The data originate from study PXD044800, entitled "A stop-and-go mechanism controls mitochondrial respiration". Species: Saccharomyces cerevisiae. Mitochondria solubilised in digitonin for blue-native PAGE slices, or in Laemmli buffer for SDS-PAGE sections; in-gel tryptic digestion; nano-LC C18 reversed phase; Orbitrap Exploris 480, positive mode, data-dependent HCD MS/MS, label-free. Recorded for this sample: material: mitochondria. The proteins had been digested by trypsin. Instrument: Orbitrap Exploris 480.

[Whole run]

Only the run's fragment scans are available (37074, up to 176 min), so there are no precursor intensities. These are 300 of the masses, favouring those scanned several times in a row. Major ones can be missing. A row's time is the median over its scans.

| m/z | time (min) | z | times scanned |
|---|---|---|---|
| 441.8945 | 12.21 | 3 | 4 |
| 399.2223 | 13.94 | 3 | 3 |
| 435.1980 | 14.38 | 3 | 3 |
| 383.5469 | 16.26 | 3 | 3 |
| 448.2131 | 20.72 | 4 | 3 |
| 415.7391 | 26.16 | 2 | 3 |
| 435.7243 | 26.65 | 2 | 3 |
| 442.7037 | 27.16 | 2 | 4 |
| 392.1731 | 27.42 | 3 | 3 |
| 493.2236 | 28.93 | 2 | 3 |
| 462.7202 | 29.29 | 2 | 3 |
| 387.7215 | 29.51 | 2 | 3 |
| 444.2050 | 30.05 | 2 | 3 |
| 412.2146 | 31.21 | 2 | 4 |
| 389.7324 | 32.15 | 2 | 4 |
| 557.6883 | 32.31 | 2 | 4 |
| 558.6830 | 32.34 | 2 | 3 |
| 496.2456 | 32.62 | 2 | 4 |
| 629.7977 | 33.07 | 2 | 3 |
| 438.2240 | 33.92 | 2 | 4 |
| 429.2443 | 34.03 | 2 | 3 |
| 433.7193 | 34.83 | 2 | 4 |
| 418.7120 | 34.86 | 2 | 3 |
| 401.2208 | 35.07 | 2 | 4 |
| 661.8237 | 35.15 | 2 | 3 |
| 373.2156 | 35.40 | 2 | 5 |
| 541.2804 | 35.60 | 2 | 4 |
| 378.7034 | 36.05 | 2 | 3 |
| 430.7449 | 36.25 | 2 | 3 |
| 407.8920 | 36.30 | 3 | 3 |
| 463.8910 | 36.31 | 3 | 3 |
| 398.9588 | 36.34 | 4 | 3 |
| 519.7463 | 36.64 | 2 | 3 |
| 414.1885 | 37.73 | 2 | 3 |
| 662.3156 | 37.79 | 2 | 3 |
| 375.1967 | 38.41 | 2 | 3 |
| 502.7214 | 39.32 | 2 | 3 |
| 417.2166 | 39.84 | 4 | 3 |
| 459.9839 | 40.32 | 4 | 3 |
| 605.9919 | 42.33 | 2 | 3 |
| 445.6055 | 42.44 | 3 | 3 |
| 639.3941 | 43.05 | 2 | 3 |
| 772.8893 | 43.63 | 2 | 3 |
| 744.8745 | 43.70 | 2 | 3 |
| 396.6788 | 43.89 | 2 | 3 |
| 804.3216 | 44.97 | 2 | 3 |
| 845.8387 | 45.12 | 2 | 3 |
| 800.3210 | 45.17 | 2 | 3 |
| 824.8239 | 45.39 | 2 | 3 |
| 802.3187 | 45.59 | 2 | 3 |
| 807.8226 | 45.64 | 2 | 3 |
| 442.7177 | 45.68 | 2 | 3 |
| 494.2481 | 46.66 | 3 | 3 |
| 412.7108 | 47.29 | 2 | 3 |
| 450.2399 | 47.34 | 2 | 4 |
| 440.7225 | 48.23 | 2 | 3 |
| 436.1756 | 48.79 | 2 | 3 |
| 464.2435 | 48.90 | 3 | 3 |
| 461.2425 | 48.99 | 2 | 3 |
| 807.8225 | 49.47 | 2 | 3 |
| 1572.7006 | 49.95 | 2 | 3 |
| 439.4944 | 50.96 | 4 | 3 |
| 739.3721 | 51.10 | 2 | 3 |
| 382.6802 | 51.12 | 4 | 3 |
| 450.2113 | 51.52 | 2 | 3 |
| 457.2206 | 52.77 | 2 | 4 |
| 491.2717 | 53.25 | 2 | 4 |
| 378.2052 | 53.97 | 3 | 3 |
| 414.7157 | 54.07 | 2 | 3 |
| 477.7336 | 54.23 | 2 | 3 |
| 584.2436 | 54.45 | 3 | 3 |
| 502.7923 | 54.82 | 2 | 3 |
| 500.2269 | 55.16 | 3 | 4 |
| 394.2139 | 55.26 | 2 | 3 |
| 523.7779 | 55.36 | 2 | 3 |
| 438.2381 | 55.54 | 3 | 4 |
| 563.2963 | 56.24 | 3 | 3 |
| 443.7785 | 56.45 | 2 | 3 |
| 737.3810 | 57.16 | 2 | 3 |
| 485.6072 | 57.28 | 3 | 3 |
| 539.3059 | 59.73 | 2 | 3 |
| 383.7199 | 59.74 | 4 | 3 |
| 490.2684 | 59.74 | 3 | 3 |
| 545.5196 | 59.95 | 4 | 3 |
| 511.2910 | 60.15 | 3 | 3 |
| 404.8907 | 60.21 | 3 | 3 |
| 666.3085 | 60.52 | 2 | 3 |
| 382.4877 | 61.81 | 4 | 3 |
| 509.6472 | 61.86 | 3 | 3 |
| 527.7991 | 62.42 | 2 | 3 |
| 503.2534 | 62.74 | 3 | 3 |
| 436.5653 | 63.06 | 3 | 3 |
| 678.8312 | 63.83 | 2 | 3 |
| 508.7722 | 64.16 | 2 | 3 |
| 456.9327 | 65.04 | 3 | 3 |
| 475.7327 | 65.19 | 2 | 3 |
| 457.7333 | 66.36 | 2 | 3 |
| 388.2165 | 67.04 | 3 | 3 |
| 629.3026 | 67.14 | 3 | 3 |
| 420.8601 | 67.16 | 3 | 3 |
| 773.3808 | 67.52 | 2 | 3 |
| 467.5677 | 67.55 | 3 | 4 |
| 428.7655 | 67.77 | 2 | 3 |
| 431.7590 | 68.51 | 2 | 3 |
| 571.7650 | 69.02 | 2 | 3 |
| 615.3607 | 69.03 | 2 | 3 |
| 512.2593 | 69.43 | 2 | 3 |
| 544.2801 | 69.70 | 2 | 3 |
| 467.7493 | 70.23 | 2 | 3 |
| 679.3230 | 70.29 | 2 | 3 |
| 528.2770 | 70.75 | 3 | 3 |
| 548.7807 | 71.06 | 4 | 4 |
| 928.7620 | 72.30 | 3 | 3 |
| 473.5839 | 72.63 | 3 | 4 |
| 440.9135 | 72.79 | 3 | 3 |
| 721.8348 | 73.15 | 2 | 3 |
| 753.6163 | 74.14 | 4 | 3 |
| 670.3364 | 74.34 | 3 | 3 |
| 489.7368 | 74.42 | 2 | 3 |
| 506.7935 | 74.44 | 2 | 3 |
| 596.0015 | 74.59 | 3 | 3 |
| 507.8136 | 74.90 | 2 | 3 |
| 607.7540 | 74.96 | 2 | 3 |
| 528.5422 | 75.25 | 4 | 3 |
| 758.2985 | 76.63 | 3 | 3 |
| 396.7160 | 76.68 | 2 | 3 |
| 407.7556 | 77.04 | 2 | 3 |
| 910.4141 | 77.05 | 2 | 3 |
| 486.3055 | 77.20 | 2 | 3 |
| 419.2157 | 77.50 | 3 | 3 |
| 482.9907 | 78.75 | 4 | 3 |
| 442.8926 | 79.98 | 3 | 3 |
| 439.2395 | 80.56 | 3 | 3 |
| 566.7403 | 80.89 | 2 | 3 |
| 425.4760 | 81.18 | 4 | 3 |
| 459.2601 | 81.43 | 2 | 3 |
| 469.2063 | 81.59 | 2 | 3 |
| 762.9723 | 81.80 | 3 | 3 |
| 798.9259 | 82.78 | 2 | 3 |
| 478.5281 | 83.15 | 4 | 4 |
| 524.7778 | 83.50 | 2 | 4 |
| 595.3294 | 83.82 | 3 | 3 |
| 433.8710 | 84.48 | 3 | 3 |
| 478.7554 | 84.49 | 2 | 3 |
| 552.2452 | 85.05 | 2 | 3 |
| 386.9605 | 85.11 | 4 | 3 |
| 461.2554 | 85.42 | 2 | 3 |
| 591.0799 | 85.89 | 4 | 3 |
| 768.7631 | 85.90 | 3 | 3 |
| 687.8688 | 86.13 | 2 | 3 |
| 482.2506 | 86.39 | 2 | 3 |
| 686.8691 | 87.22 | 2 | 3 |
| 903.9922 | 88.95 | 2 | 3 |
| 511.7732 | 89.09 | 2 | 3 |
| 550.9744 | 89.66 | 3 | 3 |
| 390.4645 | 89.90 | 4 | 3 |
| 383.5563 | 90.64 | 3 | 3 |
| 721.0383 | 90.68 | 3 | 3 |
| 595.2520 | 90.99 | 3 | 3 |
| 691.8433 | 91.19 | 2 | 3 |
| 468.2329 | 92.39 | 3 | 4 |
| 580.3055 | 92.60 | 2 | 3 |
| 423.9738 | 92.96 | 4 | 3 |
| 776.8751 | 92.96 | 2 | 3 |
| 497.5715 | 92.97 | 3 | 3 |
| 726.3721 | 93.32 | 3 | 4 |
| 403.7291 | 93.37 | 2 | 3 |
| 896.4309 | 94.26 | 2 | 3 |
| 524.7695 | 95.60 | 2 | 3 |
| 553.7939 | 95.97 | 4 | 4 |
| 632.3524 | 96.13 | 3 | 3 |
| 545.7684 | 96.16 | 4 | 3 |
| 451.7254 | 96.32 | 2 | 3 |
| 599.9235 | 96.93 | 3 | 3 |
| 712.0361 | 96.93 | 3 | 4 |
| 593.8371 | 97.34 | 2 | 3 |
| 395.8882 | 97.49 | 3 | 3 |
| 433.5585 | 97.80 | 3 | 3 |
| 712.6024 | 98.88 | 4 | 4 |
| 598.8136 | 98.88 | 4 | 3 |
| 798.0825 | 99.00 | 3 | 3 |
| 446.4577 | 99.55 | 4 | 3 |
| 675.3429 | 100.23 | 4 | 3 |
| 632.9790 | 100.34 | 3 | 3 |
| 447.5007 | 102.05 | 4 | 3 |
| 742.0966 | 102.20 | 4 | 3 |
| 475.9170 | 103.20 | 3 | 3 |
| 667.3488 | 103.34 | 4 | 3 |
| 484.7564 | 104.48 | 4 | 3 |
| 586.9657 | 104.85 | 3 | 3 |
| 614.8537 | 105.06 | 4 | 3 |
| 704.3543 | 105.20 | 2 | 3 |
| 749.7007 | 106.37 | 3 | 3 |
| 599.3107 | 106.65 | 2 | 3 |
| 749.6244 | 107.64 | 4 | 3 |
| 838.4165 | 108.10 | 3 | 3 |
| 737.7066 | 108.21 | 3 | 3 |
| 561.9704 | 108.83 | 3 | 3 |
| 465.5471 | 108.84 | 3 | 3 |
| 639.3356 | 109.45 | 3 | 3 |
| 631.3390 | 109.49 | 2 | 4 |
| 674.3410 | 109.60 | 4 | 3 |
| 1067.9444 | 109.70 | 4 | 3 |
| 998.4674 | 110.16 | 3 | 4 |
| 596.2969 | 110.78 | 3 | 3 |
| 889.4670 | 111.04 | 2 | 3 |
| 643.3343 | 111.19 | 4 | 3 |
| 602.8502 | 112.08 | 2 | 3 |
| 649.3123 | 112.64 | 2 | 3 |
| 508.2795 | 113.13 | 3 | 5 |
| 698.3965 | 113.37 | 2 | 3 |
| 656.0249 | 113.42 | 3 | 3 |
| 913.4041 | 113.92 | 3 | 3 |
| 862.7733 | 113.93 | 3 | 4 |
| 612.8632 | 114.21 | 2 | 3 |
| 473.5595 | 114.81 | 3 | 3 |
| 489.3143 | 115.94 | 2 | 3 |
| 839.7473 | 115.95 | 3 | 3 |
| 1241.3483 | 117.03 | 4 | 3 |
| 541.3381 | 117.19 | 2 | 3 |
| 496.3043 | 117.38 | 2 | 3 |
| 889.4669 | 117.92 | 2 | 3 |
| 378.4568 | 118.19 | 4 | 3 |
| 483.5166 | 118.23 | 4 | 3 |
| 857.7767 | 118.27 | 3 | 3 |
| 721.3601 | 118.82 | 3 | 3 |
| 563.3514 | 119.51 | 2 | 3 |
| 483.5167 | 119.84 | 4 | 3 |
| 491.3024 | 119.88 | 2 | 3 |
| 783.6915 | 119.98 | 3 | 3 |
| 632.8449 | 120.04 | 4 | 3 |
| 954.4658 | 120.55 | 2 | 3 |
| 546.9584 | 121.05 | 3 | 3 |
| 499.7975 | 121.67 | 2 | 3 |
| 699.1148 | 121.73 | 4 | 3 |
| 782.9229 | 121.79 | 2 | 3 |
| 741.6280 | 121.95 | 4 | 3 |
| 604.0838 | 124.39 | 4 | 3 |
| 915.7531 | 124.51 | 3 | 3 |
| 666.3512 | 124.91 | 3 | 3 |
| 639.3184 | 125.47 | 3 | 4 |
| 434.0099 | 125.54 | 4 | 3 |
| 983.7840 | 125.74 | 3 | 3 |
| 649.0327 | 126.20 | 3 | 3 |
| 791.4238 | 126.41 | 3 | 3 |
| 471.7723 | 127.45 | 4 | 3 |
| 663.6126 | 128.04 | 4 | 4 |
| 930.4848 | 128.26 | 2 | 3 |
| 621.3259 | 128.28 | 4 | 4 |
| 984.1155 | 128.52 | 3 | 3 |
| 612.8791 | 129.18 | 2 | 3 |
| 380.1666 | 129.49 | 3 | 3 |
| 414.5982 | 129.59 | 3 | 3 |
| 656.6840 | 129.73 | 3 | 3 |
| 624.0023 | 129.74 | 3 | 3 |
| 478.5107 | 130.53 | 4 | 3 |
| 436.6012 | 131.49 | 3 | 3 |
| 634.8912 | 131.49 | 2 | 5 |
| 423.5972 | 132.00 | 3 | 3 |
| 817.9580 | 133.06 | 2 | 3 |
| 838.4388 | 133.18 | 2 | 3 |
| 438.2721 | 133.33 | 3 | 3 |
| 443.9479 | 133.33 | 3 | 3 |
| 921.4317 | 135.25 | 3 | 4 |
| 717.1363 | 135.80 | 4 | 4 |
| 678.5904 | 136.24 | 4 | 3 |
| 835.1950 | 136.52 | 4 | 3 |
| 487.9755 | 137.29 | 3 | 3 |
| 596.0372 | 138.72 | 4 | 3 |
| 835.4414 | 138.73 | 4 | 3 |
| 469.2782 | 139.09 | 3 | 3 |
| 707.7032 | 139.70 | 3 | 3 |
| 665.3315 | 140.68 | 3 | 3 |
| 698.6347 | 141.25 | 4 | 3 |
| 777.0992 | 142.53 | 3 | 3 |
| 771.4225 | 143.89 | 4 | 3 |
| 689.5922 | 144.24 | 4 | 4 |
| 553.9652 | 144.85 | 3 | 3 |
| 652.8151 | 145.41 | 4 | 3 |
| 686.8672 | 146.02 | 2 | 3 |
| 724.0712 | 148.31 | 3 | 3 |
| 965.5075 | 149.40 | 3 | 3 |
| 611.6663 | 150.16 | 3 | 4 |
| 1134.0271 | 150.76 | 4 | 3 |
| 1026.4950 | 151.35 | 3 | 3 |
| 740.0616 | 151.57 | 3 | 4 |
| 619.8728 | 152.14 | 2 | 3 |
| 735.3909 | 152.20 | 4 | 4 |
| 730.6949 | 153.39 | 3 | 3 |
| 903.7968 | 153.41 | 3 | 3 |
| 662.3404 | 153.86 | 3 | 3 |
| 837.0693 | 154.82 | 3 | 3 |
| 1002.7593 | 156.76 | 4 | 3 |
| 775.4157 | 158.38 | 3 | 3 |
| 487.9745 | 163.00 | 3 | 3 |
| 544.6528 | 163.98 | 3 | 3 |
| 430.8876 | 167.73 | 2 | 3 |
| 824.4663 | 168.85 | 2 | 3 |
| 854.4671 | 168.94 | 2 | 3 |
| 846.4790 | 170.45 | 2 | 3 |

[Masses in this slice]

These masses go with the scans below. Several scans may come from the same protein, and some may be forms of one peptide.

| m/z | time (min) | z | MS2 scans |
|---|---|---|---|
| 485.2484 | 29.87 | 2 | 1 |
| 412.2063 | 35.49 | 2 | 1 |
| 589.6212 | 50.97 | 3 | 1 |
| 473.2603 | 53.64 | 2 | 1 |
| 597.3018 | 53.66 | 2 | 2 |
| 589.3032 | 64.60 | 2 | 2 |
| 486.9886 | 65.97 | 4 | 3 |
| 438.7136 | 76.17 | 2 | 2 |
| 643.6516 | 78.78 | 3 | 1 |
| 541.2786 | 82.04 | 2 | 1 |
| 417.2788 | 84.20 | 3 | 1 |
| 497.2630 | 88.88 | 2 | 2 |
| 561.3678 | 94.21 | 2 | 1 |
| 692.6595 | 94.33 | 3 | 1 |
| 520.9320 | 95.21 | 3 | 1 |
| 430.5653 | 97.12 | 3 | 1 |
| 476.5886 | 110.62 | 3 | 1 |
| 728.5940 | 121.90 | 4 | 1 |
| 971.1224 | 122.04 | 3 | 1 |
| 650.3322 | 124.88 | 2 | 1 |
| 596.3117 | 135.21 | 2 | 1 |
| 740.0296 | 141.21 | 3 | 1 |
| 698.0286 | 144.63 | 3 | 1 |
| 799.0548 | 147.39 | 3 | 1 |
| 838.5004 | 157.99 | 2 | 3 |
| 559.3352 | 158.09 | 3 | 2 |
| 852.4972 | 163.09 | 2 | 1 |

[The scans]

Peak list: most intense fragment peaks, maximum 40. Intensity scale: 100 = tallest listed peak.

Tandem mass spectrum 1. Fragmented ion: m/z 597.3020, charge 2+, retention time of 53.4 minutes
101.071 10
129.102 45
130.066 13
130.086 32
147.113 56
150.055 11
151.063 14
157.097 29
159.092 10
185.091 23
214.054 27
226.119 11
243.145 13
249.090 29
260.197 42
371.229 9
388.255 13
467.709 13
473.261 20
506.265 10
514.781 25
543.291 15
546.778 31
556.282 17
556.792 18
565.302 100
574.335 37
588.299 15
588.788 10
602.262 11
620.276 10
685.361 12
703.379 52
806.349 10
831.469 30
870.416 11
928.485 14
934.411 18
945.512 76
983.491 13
Call: TM[Oxidation]NKEWQLK 0.99
Fragment matches: y1+ +K at 147.113 | y2+ +L at 260.197 | y3+ +Q at 388.255 | y4+ +W at 574.335 | y5+ +E at 703.379 | y6+ +K at 831.469 | y7+ +N at 945.512 | y7++ at 473.261 | y8++ +M[Oxidation] at 546.778 | b2+ +TM[Oxidation] at 249.090 | b5+ +NKE at 620.276 | b6+ +W at 806.349 | b7+ +Q at 934.411 | b7++ at 467.709 | y1-H2O+ at 129.102 | y1-NH3+ at 130.086 | y3-NH3+ at 371.229 | y5-H2O+ at 685.361 | y7-NH3+ at 928.485 | y8-CH4SO++ at 514.781 | b2-CH4SO+ at 185.091 | b5-H2O+ at 602.262 | b7-CH4SO+ at 870.416 | b8-CH4SO+ at 983.491 | p-CH4SO++ at 565.302 | p-H2O++ at 588.299 | p-NH3++ at 588.788 | int. NK at 243.145 | imm(Q) at 101.071 | imm(W) at 159.092

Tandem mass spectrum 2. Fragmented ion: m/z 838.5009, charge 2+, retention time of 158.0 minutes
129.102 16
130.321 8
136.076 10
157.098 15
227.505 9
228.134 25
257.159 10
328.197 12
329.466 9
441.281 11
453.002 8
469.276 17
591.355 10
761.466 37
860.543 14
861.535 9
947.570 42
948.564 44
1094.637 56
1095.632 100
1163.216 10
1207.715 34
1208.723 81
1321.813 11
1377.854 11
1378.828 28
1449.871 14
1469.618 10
Call: GVAAGLLFSVGLFAVVR 0.99
Fragment matches: y5+ at 591.355 | y7+ +GL at 761.466 | y8+ +V at 860.543 | y9+ +S at 947.570 | y10+ +F at 1094.637 | y11+ +L at 1207.715 | b2+ +GV at 157.098 | b3+ +A at 228.134 | b6+ +AGL at 469.276 | y2-NH3+ at 257.159 | a2+ at 129.102 | a6+ at 441.281

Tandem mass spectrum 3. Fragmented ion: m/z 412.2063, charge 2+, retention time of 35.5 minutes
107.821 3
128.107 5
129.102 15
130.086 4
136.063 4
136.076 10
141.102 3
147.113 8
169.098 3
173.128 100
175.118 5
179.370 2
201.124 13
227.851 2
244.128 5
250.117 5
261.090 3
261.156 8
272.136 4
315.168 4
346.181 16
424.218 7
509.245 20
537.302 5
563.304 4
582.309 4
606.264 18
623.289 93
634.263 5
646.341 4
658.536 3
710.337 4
Call: SINYGNR 0.95
Fragment matches: y1+ +R at 175.118 | y3+ +GN at 346.181 | y4+ +Y at 509.245 | y5+ +N at 623.289 | b2+ +SI at 201.124 | b3+ +N at 315.168 | y2-NH3+ at 272.136 | y5-NH3+ at 606.264 | a2+ at 173.128 | imm(Y) at 136.076

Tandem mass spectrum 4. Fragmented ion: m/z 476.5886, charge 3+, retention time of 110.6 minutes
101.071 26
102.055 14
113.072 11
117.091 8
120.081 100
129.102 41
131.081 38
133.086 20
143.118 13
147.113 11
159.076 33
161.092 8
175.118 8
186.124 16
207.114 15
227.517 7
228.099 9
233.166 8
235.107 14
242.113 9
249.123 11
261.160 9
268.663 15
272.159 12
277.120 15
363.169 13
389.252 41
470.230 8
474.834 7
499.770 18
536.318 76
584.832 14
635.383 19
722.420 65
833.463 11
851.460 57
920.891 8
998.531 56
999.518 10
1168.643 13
Call: ASTGLFESVFGGKK 0.99
Fragment matches: y1+ +K at 147.113 | y4+ +GGK at 389.252 | y5+ +F at 536.318 | y5++ at 268.663 | y6+ +V at 635.383 | y7+ +S at 722.420 | y8+ +E at 851.460 | y9+ +F at 998.531 | y9++ at 499.770 | y11+ +GL at 1168.643 | b2+ +AS at 159.076 | y1-H2O+ at 129.102 | y8-H2O+ at 833.463 | b3-H2O+ at 242.113 | a2+ at 131.081 | int. GK at 186.124 | int. LF-CO at 233.166 | int. FE-CO at 249.123 | int. LF at 261.160 | int. TGL at 272.159 | int. FE at 277.120 | imm(E) at 102.055 | imm(F) at 120.081

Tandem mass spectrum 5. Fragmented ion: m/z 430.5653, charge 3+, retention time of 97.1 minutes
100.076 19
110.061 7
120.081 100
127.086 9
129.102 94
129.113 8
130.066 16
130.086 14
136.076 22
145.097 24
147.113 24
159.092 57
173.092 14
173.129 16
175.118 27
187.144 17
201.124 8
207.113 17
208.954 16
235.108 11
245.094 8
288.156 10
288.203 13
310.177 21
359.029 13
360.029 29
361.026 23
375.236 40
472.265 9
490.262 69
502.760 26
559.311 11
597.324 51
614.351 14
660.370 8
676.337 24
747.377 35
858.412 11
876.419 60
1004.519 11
Call: ATLKEAWDSIR 0.99
Fragment matches: y1+ +R at 175.118 | y2+ +I at 288.203 | y3+ +S at 375.236 | y4+ +D at 490.262 | y5+ +W at 676.337 | y6+ +A at 747.377 | y7+ +E at 876.419 | y8+ +K at 1004.519 | y8++ at 502.760 | b2+ +AT at 173.092 | b6+ at 614.351 | y7-H2O+ at 858.412 | b6-NH3+ at 597.324 | a2+ at 145.097 | int. SI-CO at 173.129 | int. SI at 201.124 | imm(R) at 129.113 | imm(W) at 159.092

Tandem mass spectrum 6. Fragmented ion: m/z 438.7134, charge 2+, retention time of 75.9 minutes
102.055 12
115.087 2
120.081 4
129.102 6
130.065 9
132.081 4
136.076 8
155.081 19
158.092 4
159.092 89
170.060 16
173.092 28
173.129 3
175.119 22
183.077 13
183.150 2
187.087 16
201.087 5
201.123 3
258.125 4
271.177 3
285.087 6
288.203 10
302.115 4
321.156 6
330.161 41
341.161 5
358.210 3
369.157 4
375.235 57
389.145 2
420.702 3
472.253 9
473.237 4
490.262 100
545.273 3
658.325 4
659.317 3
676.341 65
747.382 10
Relative to scan 5, this peptide measures about 413.26 Da lighter. Shared peaks include scan 5's y1+, y2+, y3+, y4+, y5+ and y6+. Moved by the same mass: scan 5's b6+ to 201.087 (b2+ here).
Call: EAWDSIR 0.99
Fragment matches: y1+ +R at 175.119 | y2+ +I at 288.203 | y3+ +S at 375.235 | y4+ +D at 490.262 | y5+ +W at 676.341 | y6+ +A at 747.382 | b2+ +EA at 201.087 | y1-NH3+ at 158.092 | y2-NH3+ at 271.177 | y3-NH3+ at 358.210 | y4-H2O+ at 472.253 | y4-NH3+ at 473.237 | y5-H2O+ at 658.325 | y5-NH3+ at 659.317 | y5-NH3++ at 330.161 | b2-H2O+ at 183.077 | b3-H2O+ at 369.157 | a1+ at 102.055 | a2+ at 173.092 | int. SI-CO at 173.129 | int. SI at 201.123 | int. AW at 258.125 | int. WD at 302.115 | int. WDS at 389.145 | imm(W) at 159.092

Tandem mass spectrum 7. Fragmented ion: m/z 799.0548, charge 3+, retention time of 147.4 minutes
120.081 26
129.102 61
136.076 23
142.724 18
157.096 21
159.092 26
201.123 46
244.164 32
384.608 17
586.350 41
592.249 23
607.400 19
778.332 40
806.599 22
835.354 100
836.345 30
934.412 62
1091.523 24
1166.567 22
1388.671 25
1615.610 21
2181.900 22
Call: ATNWAM[Oxidation]SSLILGSIVGWEQC[Carbamidomethyl]R 0.90
Fragment matches: y4+ at 592.249 | y6+ +GW at 835.354 | y7+ +V at 934.412 | b7+ at 778.332 | b10+ +SLI at 1091.523 | imm(W) at 159.092

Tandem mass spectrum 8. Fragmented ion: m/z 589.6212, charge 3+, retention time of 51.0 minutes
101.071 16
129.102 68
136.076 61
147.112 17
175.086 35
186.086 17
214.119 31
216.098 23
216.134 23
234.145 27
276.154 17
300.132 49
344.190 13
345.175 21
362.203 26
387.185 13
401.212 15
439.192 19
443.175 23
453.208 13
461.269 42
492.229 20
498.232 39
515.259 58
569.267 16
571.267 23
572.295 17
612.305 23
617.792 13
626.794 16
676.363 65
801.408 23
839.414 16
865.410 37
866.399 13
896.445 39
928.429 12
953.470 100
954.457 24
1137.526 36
Call: SKNANPW[Oxidation]GGYSQVQSK 0.75
Fragment matches: y1+ +K at 147.112 | y2+ +S at 234.145 | y3+ +Q at 362.203 | y4+ +V at 461.269 | y6+ +SQ at 676.363 | y7+ +Y at 839.414 | y8+ +G at 896.445 | y9+ +G at 953.470 | y11++ +PW[Oxidation] at 626.794 | b2+ +SK at 216.134 | b4+ +NA at 401.212 | b5+ +N at 515.259 | b6+ +P at 612.305 | b9+ +W[Oxidation]GG at 928.429 | y1-H2O+ at 129.102 | y3-H2O+ at 344.190 | y3-NH3+ at 345.175 | y5-NH3+ at 572.295 | y10-H2O+ at 1137.526 | y10-H2O++ at 569.267 | y11-H2O++ at 617.792 | b5-NH3+ at 498.232 | int. NA at 186.086 | int. SQ at 216.098 | int. PW[Oxidation] at 300.132 | imm(Q) at 101.071 | imm(Y) at 136.076

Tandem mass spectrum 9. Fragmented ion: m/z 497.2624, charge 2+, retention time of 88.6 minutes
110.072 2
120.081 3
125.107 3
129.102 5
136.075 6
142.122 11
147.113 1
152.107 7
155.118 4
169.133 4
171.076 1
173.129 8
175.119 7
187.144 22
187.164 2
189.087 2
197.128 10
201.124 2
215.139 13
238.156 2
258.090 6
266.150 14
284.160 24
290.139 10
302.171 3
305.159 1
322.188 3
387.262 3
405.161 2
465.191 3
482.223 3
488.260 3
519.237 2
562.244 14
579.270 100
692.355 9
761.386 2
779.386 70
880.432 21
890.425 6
Call: LTSIPC[Carbamidomethyl]FR 0.99
Fragment matches: y1+ +R at 175.119 | y2+ +F at 322.188 | y3+ +C[Carbamidomethyl] at 482.223 | y4+ +P at 579.270 | y4++ at 290.139 | y5+ +I at 692.355 | y6+ +S at 779.386 | y7+ +T at 880.432 | b2+ +LT at 215.139 | b3+ +S at 302.171 | y2-NH3+ at 305.159 | y3-NH3+ at 465.191 | y4-NH3+ at 562.244 | b2-H2O+ at 197.128 | b3-H2O+ at 284.160 | a2+ at 187.144 | p-H2O++ at 488.260 | int. TS-H2O at 171.076 | int. SI-CO at 173.129 | int. TS at 189.087 | int. SI at 201.124 | int. PC[Carbamidomethyl] at 258.090 | int. PC[Carbamidomethyl]F at 405.161 | imm(F) at 120.081

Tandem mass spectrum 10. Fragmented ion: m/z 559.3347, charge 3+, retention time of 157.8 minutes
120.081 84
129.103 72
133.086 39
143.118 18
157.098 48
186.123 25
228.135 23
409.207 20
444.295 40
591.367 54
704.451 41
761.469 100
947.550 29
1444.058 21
The same neutral mass as scan 2, at another charge and at about the same time. The peaks in common include scan 2's b2+, b3+, y5+ and y7+.
Call: GVAAGLLFSVGLFAVVR 0.90
Fragment matches: y4+ at 444.295 | y5+ +F at 591.367 | y6+ +L at 704.451 | y7+ +G at 761.469 | b2+ +GV at 157.098 | b3+ +A at 228.135 | a2+ at 129.103 | imm(F) at 120.081

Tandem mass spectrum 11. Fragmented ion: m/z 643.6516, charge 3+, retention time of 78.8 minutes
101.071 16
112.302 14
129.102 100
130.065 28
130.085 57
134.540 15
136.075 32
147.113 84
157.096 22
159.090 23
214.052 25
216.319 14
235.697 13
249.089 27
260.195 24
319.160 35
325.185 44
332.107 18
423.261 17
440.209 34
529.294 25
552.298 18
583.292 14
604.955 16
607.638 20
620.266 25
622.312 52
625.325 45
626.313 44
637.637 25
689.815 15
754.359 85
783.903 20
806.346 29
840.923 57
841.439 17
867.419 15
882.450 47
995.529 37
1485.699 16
Against scan 1, this peptide measures about 735.34 Da heavier. Shared peaks include scan 1's b2+, b5+, b6+, y1+ and y2+. Moved by the same mass, divided by the ion's charge: that scan's y7++ to 840.923 (y13++ here).
Call: TM[Oxidation]NKEWQLKSDEYLK 0.99
Fragment matches: y1+ +K at 147.113 | y2+ +L at 260.195 | y3+ +Y at 423.261 | y4+ +E at 552.298 | y6+ +SD at 754.359 | y7+ +K at 882.450 | y8+ +L at 995.529 | y12++ at 783.903 | y13++ +N at 840.923 | b2+ +TM[Oxidation] at 249.089 | b5+ +NKE at 620.266 | b6+ +W at 806.346 | y1-H2O+ at 129.102 | y1-NH3+ at 130.085 | p-CH4SO+++ at 622.312 | p-H2O+++ at 637.637 | int. SDE at 332.107 | imm(Q) at 101.071 | imm(Y) at 136.075 | imm(W) at 159.090

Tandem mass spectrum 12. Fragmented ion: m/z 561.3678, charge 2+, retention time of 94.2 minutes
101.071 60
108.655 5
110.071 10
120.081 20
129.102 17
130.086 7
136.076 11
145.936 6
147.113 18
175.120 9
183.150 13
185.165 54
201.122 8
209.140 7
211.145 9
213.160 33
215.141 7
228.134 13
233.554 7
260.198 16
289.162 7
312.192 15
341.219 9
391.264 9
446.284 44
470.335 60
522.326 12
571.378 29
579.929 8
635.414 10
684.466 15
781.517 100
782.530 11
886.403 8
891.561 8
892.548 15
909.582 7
Call: LVQPITPIIK 0.99
Fragment matches: y1+ +K at 147.113 | y2+ +I at 260.198 | y4+ +PI at 470.335 | y5+ +T at 571.378 | y6+ +I at 684.466 | y7+ +P at 781.517 | y7++ at 391.264 | y8+ +Q at 909.582 | b2+ +LV at 213.160 | b3+ +Q at 341.219 | y1-H2O+ at 129.102 | y1-NH3+ at 130.086 | y8-H2O+ at 891.561 | y8-NH3+ at 892.548 | y8-H2O++ at 446.284 | a2+ at 185.165 | int. PI-CO at 183.150 | int. PI at 211.145 | int. IT at 215.141 | int. VQ at 228.134 | int. PIT at 312.192 | int. PITPI at 522.326 | int. PITPII at 635.414 | imm(Q) at 101.071

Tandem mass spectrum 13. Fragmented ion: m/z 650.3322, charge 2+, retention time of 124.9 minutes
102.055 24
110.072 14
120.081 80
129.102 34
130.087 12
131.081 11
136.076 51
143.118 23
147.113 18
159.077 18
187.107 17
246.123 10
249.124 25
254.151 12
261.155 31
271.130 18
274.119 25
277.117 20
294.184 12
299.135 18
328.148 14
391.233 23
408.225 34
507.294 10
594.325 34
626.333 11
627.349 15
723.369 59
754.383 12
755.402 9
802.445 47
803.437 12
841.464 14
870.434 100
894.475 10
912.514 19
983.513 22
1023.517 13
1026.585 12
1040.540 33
Relative to scan 4, the neutral mass is about 128.09 Da lighter. Shared peaks include that scan's b2+ and y1+. Shifted by that mass: that scan's y4+ to 261.155 (y3+ here), y5+ to 408.225 (y4+ here), y6+ to 507.294 (y5+ here), y7+ to 594.325 (y6+ here), y8+ to 723.369 (y7+ here).
Call: ASTGLFESVFGGK 0.99
Fragment matches: y1+ +K at 147.113 | y3+ +GG at 261.155 | y4+ +F at 408.225 | y5+ +V at 507.294 | y6+ +S at 594.325 | y7+ +E at 723.369 | y8+ +F at 870.434 | y9+ +L at 983.513 | y10+ +G at 1040.540 | b2+ +AS at 159.077 | y1-H2O+ at 129.102 | y1-NH3+ at 130.087 | y2-NH3+ at 187.107 | y10-NH3+ at 1023.517 | b4-H2O+ at 299.135 | a2+ at 131.081 | int. FE-CO at 249.124 | int. FE at 277.117 | imm(E) at 102.055 | imm(F) at 120.081

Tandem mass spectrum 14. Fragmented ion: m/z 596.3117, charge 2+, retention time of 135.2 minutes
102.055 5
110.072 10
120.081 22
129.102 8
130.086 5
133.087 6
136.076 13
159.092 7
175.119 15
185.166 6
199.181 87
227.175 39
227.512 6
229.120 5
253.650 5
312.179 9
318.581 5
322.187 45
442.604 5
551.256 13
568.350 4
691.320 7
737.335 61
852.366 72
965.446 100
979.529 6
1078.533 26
Call: LLLDWNDFR 0.99
Fragment matches: y1+ +R at 175.119 | y2+ +F at 322.187 | y4+ +ND at 551.256 | y5+ +W at 737.335 | y6+ +D at 852.366 | y7+ +L at 965.446 | y8+ +L at 1078.533 | b2+ +LL at 227.175 | a2+ at 199.181 | int. LD at 229.120 | imm(F) at 120.081 | imm(W) at 159.092

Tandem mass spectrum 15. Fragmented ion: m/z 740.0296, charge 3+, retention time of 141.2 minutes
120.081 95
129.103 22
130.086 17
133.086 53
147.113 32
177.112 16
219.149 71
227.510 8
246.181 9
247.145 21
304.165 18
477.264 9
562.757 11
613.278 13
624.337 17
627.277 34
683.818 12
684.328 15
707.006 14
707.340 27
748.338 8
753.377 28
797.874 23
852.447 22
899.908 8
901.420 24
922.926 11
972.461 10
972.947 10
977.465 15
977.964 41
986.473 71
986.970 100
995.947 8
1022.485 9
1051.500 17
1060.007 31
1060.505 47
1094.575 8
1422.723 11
Call: unidentified

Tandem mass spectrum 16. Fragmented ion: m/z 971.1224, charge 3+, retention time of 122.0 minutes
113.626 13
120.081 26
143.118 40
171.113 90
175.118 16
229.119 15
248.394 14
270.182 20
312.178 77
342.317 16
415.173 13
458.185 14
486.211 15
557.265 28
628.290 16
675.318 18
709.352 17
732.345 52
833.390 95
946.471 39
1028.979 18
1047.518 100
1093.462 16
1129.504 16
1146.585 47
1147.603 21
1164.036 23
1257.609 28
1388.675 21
Call: VAVEDAAAENGFSFDNQVTITGTFDHR 0.90
Fragment matches: y1+ +R at 175.118 | y2+ +H at 312.178 | y5+ +TFD at 675.318 | y6+ +G at 732.345 | y7+ +T at 833.390 | y8+ +I at 946.471 | y9+ +T at 1047.518 | y10+ +V at 1146.585 | y12+ +NQ at 1388.675 | y21++ at 1164.036 | b2+ +VA at 171.113 | b3+ +V at 270.182 | y11-NH3+ at 1257.609 | b8-H2O+ at 709.352 | a2+ at 143.118 | int. VE at 229.119 | imm(F) at 120.081

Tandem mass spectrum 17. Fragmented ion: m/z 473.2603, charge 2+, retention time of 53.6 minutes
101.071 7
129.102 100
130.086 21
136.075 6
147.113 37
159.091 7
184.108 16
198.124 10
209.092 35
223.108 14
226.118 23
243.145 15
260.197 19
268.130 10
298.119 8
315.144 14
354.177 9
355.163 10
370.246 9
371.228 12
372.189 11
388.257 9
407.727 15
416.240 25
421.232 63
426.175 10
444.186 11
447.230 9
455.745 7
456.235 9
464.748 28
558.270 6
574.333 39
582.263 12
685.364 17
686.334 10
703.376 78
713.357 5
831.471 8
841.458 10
Against scan 1, this peptide measures about 248.08 Da lighter. Recurring here: scan 1's y1+, y2+, y3+, y4+, y5+ and y6+. Shifted by that mass: scan 1's b5+ to 372.189 (b3+ here), b6+ to 558.270 (b4+ here), b7+ to 686.334 (b5+ here).
Call: NKEWQLK 0.99
Fragment matches: y1+ +K at 147.113 | y2+ +L at 260.197 | y3+ +Q at 388.257 | y4+ +W at 574.333 | y5+ +E at 703.376 | y6+ +K at 831.471 | y6++ at 416.240 | b2+ +NK at 243.145 | b3+ +E at 372.189 | b4+ +W at 558.270 | b5+ +Q at 686.334 | y1-H2O+ at 129.102 | y1-NH3+ at 130.086 | y3-H2O+ at 370.246 | y3-NH3+ at 371.228 | y5-H2O+ at 685.364 | y6-NH3++ at 407.727 | b2-NH3+ at 226.118 | b3-H2O+ at 354.177 | b3-NH3+ at 355.163 | p-NH3++ at 464.748 | int. WQ at 315.144 | int. EWQ-H2O at 426.175 | int. EWQ at 444.186 | imm(Q) at 101.071 | imm(W) at 159.091

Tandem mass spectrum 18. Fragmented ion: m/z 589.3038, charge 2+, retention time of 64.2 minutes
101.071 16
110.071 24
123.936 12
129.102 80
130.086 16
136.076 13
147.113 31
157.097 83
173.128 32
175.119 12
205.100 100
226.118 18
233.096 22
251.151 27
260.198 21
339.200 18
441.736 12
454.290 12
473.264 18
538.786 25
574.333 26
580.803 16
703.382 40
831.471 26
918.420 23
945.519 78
Against scan 1, this peptide measures about 16.00 Da lighter. Recurring here: scan 1's y1+, y2+, y4+, y5+, y6+, y7+ and y7++. Shifted by that mass, divided by the ion's charge: scan 1's b2+ to 233.096, b7+ to 918.420, y8++ to 538.786.
Call: TMNKEWQLK 0.99
Fragment matches: y1+ +K at 147.113 | y2+ +L at 260.198 | y4+ +WQ at 574.333 | y5+ +E at 703.382 | y6+ +K at 831.471 | y7+ +N at 945.519 | y7++ at 473.264 | y8++ +M at 538.786 | b2+ +TM at 233.096 | b7+ at 918.420 | y1-H2O+ at 129.102 | y1-NH3+ at 130.086 | a2+ at 205.100 | imm(Q) at 101.071

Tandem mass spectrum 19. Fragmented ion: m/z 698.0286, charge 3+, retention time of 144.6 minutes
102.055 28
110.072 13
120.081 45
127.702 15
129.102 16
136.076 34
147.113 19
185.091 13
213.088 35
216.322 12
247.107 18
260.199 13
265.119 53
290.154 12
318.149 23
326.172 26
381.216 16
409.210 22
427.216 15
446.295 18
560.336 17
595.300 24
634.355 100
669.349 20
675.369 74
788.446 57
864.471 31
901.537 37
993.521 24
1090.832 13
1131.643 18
Call: EYPDLTLETELIDNSVLK 0.90
Fragment matches: y1+ +K at 147.113 | y2+ +L at 260.199 | y4+ +SV at 446.295 | y5+ +N at 560.336 | y6+ +D at 675.369 | y7+ +I at 788.446 | y8+ +L at 901.537 | y10+ +TE at 1131.643 | y1-H2O+ at 129.102 | a1+ at 102.055 | a2+ at 265.119 | int. PD-CO at 185.091 | int. PD at 213.088 | int. PDL at 326.172 | int. PDLT at 427.216 | int. PDLTLE at 669.349 | imm(Y) at 136.076

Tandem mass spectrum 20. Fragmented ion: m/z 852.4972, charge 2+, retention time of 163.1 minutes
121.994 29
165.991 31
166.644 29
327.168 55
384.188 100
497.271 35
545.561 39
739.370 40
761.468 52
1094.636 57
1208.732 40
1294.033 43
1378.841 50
Call: [Formyl]-GVAAGLLFSVGLFAVVR 0.40
Fragment matches: y7+ at 761.468 | y10+ +FSV at 1094.636 | b4+ at 327.168 | b5+ +G at 384.188 | b6+ +L at 497.271

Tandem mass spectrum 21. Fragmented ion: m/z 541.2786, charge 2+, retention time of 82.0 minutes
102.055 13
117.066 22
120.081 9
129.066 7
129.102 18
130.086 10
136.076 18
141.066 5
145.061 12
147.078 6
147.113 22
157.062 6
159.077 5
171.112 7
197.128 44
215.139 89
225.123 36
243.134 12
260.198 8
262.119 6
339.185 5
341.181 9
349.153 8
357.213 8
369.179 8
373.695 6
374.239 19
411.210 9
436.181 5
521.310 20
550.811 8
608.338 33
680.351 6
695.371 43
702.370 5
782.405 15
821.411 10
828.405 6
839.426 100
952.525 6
Call: ELGSSSFNLK 0.99
Fragment matches: y1+ +K at 147.113 | y2+ +L at 260.198 | y3+ +N at 374.239 | y4+ +F at 521.310 | y5+ +S at 608.338 | y6+ +S at 695.371 | y7+ +S at 782.405 | y8+ +G at 839.426 | b2+ +EL at 243.134 | y1-H2O+ at 129.102 | y1-NH3+ at 130.086 | y3-NH3+ at 357.213 | y6-H2O++ at 339.185 | y8-H2O+ at 821.411 | y8-H2O++ at 411.210 | b2-H2O+ at 225.123 | b4-H2O+ at 369.179 | a1+ at 102.055 | a2+ at 215.139 | int. GS-CO at 117.066 | int. GS at 145.061 | int. LG at 171.112 | int. FN at 262.119 | int. SFN at 349.153 | int. SSFN at 436.181 | imm(F) at 120.081

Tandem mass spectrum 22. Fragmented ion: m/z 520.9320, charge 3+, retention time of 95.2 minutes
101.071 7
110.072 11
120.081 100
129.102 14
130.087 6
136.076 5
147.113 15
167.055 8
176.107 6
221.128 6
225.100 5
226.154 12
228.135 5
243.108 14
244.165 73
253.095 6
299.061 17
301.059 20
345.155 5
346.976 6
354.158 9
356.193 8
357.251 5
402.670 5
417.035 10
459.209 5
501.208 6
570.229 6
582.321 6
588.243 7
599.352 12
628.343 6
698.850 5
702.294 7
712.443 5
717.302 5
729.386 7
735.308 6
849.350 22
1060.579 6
Call: FTDHSFNLNQIPK 0.99
Fragment matches: y1+ +K at 147.113 | y2+ +P at 244.165 | y3+ +I at 357.251 | y5+ +NQ at 599.352 | y6+ +L at 712.443 | y9+ +SFN at 1060.579 | b4+ at 501.208 | b5+ +S at 588.243 | b6+ +F at 735.308 | b7+ +N at 849.350 | y1-H2O+ at 129.102 | y1-NH3+ at 130.087 | y2-H2O+ at 226.154 | y5-NH3+ at 582.321 | b5-H2O+ at 570.229 | b6-H2O+ at 717.302 | a2+ at 221.128 | int. HS at 225.100 | int. NL at 228.135 | int. NQ at 243.108 | int. DH at 253.095 | int. LNQ at 356.193 | imm(Q) at 101.071 | imm(H) at 110.072 | imm(F) at 120.081

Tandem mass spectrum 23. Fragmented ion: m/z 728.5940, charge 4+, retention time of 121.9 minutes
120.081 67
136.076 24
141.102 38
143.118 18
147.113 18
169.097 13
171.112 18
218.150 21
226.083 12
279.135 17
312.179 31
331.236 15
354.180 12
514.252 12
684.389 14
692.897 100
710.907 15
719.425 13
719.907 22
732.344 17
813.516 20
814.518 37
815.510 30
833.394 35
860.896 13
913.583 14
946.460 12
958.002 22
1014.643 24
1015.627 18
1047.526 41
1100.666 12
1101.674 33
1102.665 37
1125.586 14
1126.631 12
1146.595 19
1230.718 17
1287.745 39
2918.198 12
Same neutral mass as scan 16, in a different charge state and at about the same time. The peaks in common include that scan's b2+, y2+, y6+, y7+, y9+ and y10+.
Call: VAVEDAAAENGFSFDNQVTITGTFDHR 0.90
Fragment matches: y2+ +HR at 312.179 | y6+ at 732.344 | y7+ +T at 833.394 | y9+ +TI at 1047.526 | y10+ +V at 1146.595 | b2+ +VA at 171.112 | b5+ +VED at 514.252 | y15-NH3++ at 860.896 | a2+ at 143.118 | imm(F) at 120.081

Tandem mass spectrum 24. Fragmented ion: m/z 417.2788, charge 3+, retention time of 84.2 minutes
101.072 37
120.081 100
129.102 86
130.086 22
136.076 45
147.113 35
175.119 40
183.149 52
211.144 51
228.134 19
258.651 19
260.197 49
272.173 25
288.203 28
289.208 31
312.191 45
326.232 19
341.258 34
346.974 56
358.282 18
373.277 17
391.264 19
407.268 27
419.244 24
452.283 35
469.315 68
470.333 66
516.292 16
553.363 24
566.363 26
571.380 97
Compared with scan 12, this peptide measures about 128.09 Da heavier. Recurring here: scan 12's y1+, y2+, y4+, y5+ and y7++. Shifted by that mass: that scan's b2+ to 341.258 (b3+ here), b3+ to 469.315 (b4+ here).
Call: KLVQPITPIIK 0.99
Fragment matches: y1+ +K at 147.113 | y2+ +I at 260.197 | y3+ +I at 373.277 | y4+ +P at 470.333 | y5+ +T at 571.380 | y7++ +PI at 391.264 | b3+ +KLV at 341.258 | b4+ +Q at 469.315 | b5+ +P at 566.363 | y1-H2O+ at 129.102 | y1-NH3+ at 130.086 | y5-H2O+ at 553.363 | b4-NH3+ at 452.283 | int. PIT at 312.191 | imm(Q) at 101.072

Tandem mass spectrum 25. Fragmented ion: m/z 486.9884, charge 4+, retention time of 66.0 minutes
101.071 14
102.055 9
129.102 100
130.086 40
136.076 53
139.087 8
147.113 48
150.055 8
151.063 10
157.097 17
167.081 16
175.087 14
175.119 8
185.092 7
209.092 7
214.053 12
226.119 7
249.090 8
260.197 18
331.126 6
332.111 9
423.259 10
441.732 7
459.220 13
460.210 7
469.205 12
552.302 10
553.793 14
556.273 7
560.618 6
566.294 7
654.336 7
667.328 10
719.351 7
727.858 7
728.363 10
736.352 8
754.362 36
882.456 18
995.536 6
Against scan 11, this peptide measures about 15.99 Da heavier. The peaks in common include scan 11's b2+, y1+, y2+, y3+, y4+, y6+, y7+ and y8+.
Call: TM[Oxidation]NKEW[Oxidation]QLKSDEYLK 0.70
Fragment matches: y1+ +K at 147.113 | y2+ +L at 260.197 | y3+ +Y at 423.259 | y4+ +E at 552.302 | y5+ +D at 667.328 | y6+ +S at 754.362 | y7+ +K at 882.456 | y7++ at 441.732 | y8+ +L at 995.536 | y11++ +EW[Oxidation]Q at 727.858 | y13+++ +NK at 566.294 | b2+ +TM[Oxidation] at 249.090 | y1-H2O+ at 129.102 | y1-NH3+ at 130.086 | y6-H2O+ at 736.352 | y9-NH3++ at 553.793 | y10-H2O++ at 654.336 | y11-NH3++ at 719.351 | b2-CH4SO+ at 185.092 | b5-CH4SO+ at 556.273 | int. SDE at 332.111 | imm(Q) at 101.071 | imm(E) at 102.055 | imm(Y) at 136.076 | y11++ 13C at 728.363

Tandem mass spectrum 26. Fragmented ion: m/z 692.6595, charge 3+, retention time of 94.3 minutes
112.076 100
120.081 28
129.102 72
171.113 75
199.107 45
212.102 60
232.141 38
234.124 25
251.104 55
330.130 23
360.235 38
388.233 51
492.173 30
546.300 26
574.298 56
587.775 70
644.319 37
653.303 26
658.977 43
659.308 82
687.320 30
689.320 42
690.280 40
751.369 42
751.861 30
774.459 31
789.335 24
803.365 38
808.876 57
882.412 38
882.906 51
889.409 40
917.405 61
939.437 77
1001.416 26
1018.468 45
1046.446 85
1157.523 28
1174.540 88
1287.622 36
Call: unidentified

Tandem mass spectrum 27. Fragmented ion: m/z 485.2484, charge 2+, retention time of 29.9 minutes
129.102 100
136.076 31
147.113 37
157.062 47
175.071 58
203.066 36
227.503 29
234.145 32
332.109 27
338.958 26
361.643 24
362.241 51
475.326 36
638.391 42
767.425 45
Call: SDEYLKSK 0.99
Fragment matches: y1+ +K at 147.113 | y2+ +S at 234.145 | y3+ +K at 362.241 | y4+ +L at 475.326 | y5+ +Y at 638.391 | y6+ +E at 767.425 | b2+ +SD at 203.066 | b3+ +E at 332.109 | y1-H2O+ at 129.102 | a2+ at 175.071 | imm(Y) at 136.076

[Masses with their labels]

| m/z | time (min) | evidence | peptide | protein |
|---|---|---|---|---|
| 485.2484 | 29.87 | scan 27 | SDEYLKSK | COX5A (or a close relative) |
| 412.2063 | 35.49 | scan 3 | SINYGNR | AGC1 |
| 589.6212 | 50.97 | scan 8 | SKNANPW[Oxidation]GGYSQVQSK (uncertain) | COX5A (or a close relative), if the peptide is right |
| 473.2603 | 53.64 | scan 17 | NKEWQLK | COX5A |
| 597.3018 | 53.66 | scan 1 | TM[Oxidation]NKEWQLK | COX5A |
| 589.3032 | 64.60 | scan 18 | TMNKEWQLK | COX5A |
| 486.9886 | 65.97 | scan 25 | TM[Oxidation]NKEW[Oxidation]QLKSDEYLK (uncertain) | COX5A, if the peptide is right |
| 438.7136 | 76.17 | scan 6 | EAWDSIR | COX20 |
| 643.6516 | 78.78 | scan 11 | TM[Oxidation]NKEWQLKSDEYLK | COX5A |
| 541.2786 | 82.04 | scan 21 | ELGSSSFNLK | AGC1 |
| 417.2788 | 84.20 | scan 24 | KLVQPITPIIK | COX18 |
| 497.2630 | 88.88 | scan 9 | LTSIPC[Carbamidomethyl]FR | COX20 |
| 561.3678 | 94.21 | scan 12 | LVQPITPIIK | COX18 |
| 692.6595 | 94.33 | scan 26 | unknown | - |
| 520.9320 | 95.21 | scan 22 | FTDHSFNLNQIPK | AGC1 |
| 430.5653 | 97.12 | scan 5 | ATLKEAWDSIR | COX20 |
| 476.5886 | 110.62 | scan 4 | ASTGLFESVFGGKK | AGC1 |
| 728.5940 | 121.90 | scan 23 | VAVEDAAAENGFSFDNQVTITGTFDHR | LAT1 |
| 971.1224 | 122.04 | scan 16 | VAVEDAAAENGFSFDNQVTITGTFDHR | LAT1 |
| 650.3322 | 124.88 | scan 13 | ASTGLFESVFGGK | AGC1 |
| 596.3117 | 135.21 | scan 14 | LLLDWNDFR | AGC1 |
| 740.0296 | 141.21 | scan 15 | unknown | - |
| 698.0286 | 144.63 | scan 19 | EYPDLTLETELIDNSVLK | IDH2 |
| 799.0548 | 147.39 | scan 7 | ATNWAM[Oxidation]SSLILGSIVGWEQC[Carbamidomethyl]R | COX20 |
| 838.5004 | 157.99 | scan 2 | GVAAGLLFSVGLFAVVR | COX5A |
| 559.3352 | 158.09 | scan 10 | GVAAGLLFSVGLFAVVR | COX5A |
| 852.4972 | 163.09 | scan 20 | [Formyl]-GVAAGLLFSVGLFAVVR (only a guess) | COX5A, if the peptide is right |

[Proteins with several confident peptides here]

- Scans 1, 2, 10, 11, 17, 18 and 27: 5 peptides of Cytochrome c oxidase subunit 5A, mitochondrial (COX5A, P00424). These scans cover residues 98-114 and 123-139 of its 153 residues. 1 of the peptides could also come from a close relative. Scans 8, 20 and 25 may belong here too.
- Scans 3, 4, 13, 14, 21 and 22: 6 peptides of Mitochondrial aspartate-glutamate transporter AGC1 (AGC1, Q12482). These scans cover residues 86-98, 157-166, 174-180, 215-223 and 465-478 of its 902 residues.
- Scans 5, 6, 7 and 9: 4 peptides of Cytochrome c oxidase assembly protein COX20, mitochondrial (COX20, Q04935). These scans cover residues 63-73, 82-89 and 116-136 of its 205 residues.
- Scans 12 and 24: 2 peptides of Cytochrome c oxidase assembly protein COX18, mitochondrial (COX18, P53239). These scans cover residues 91-101 of its 316 residues.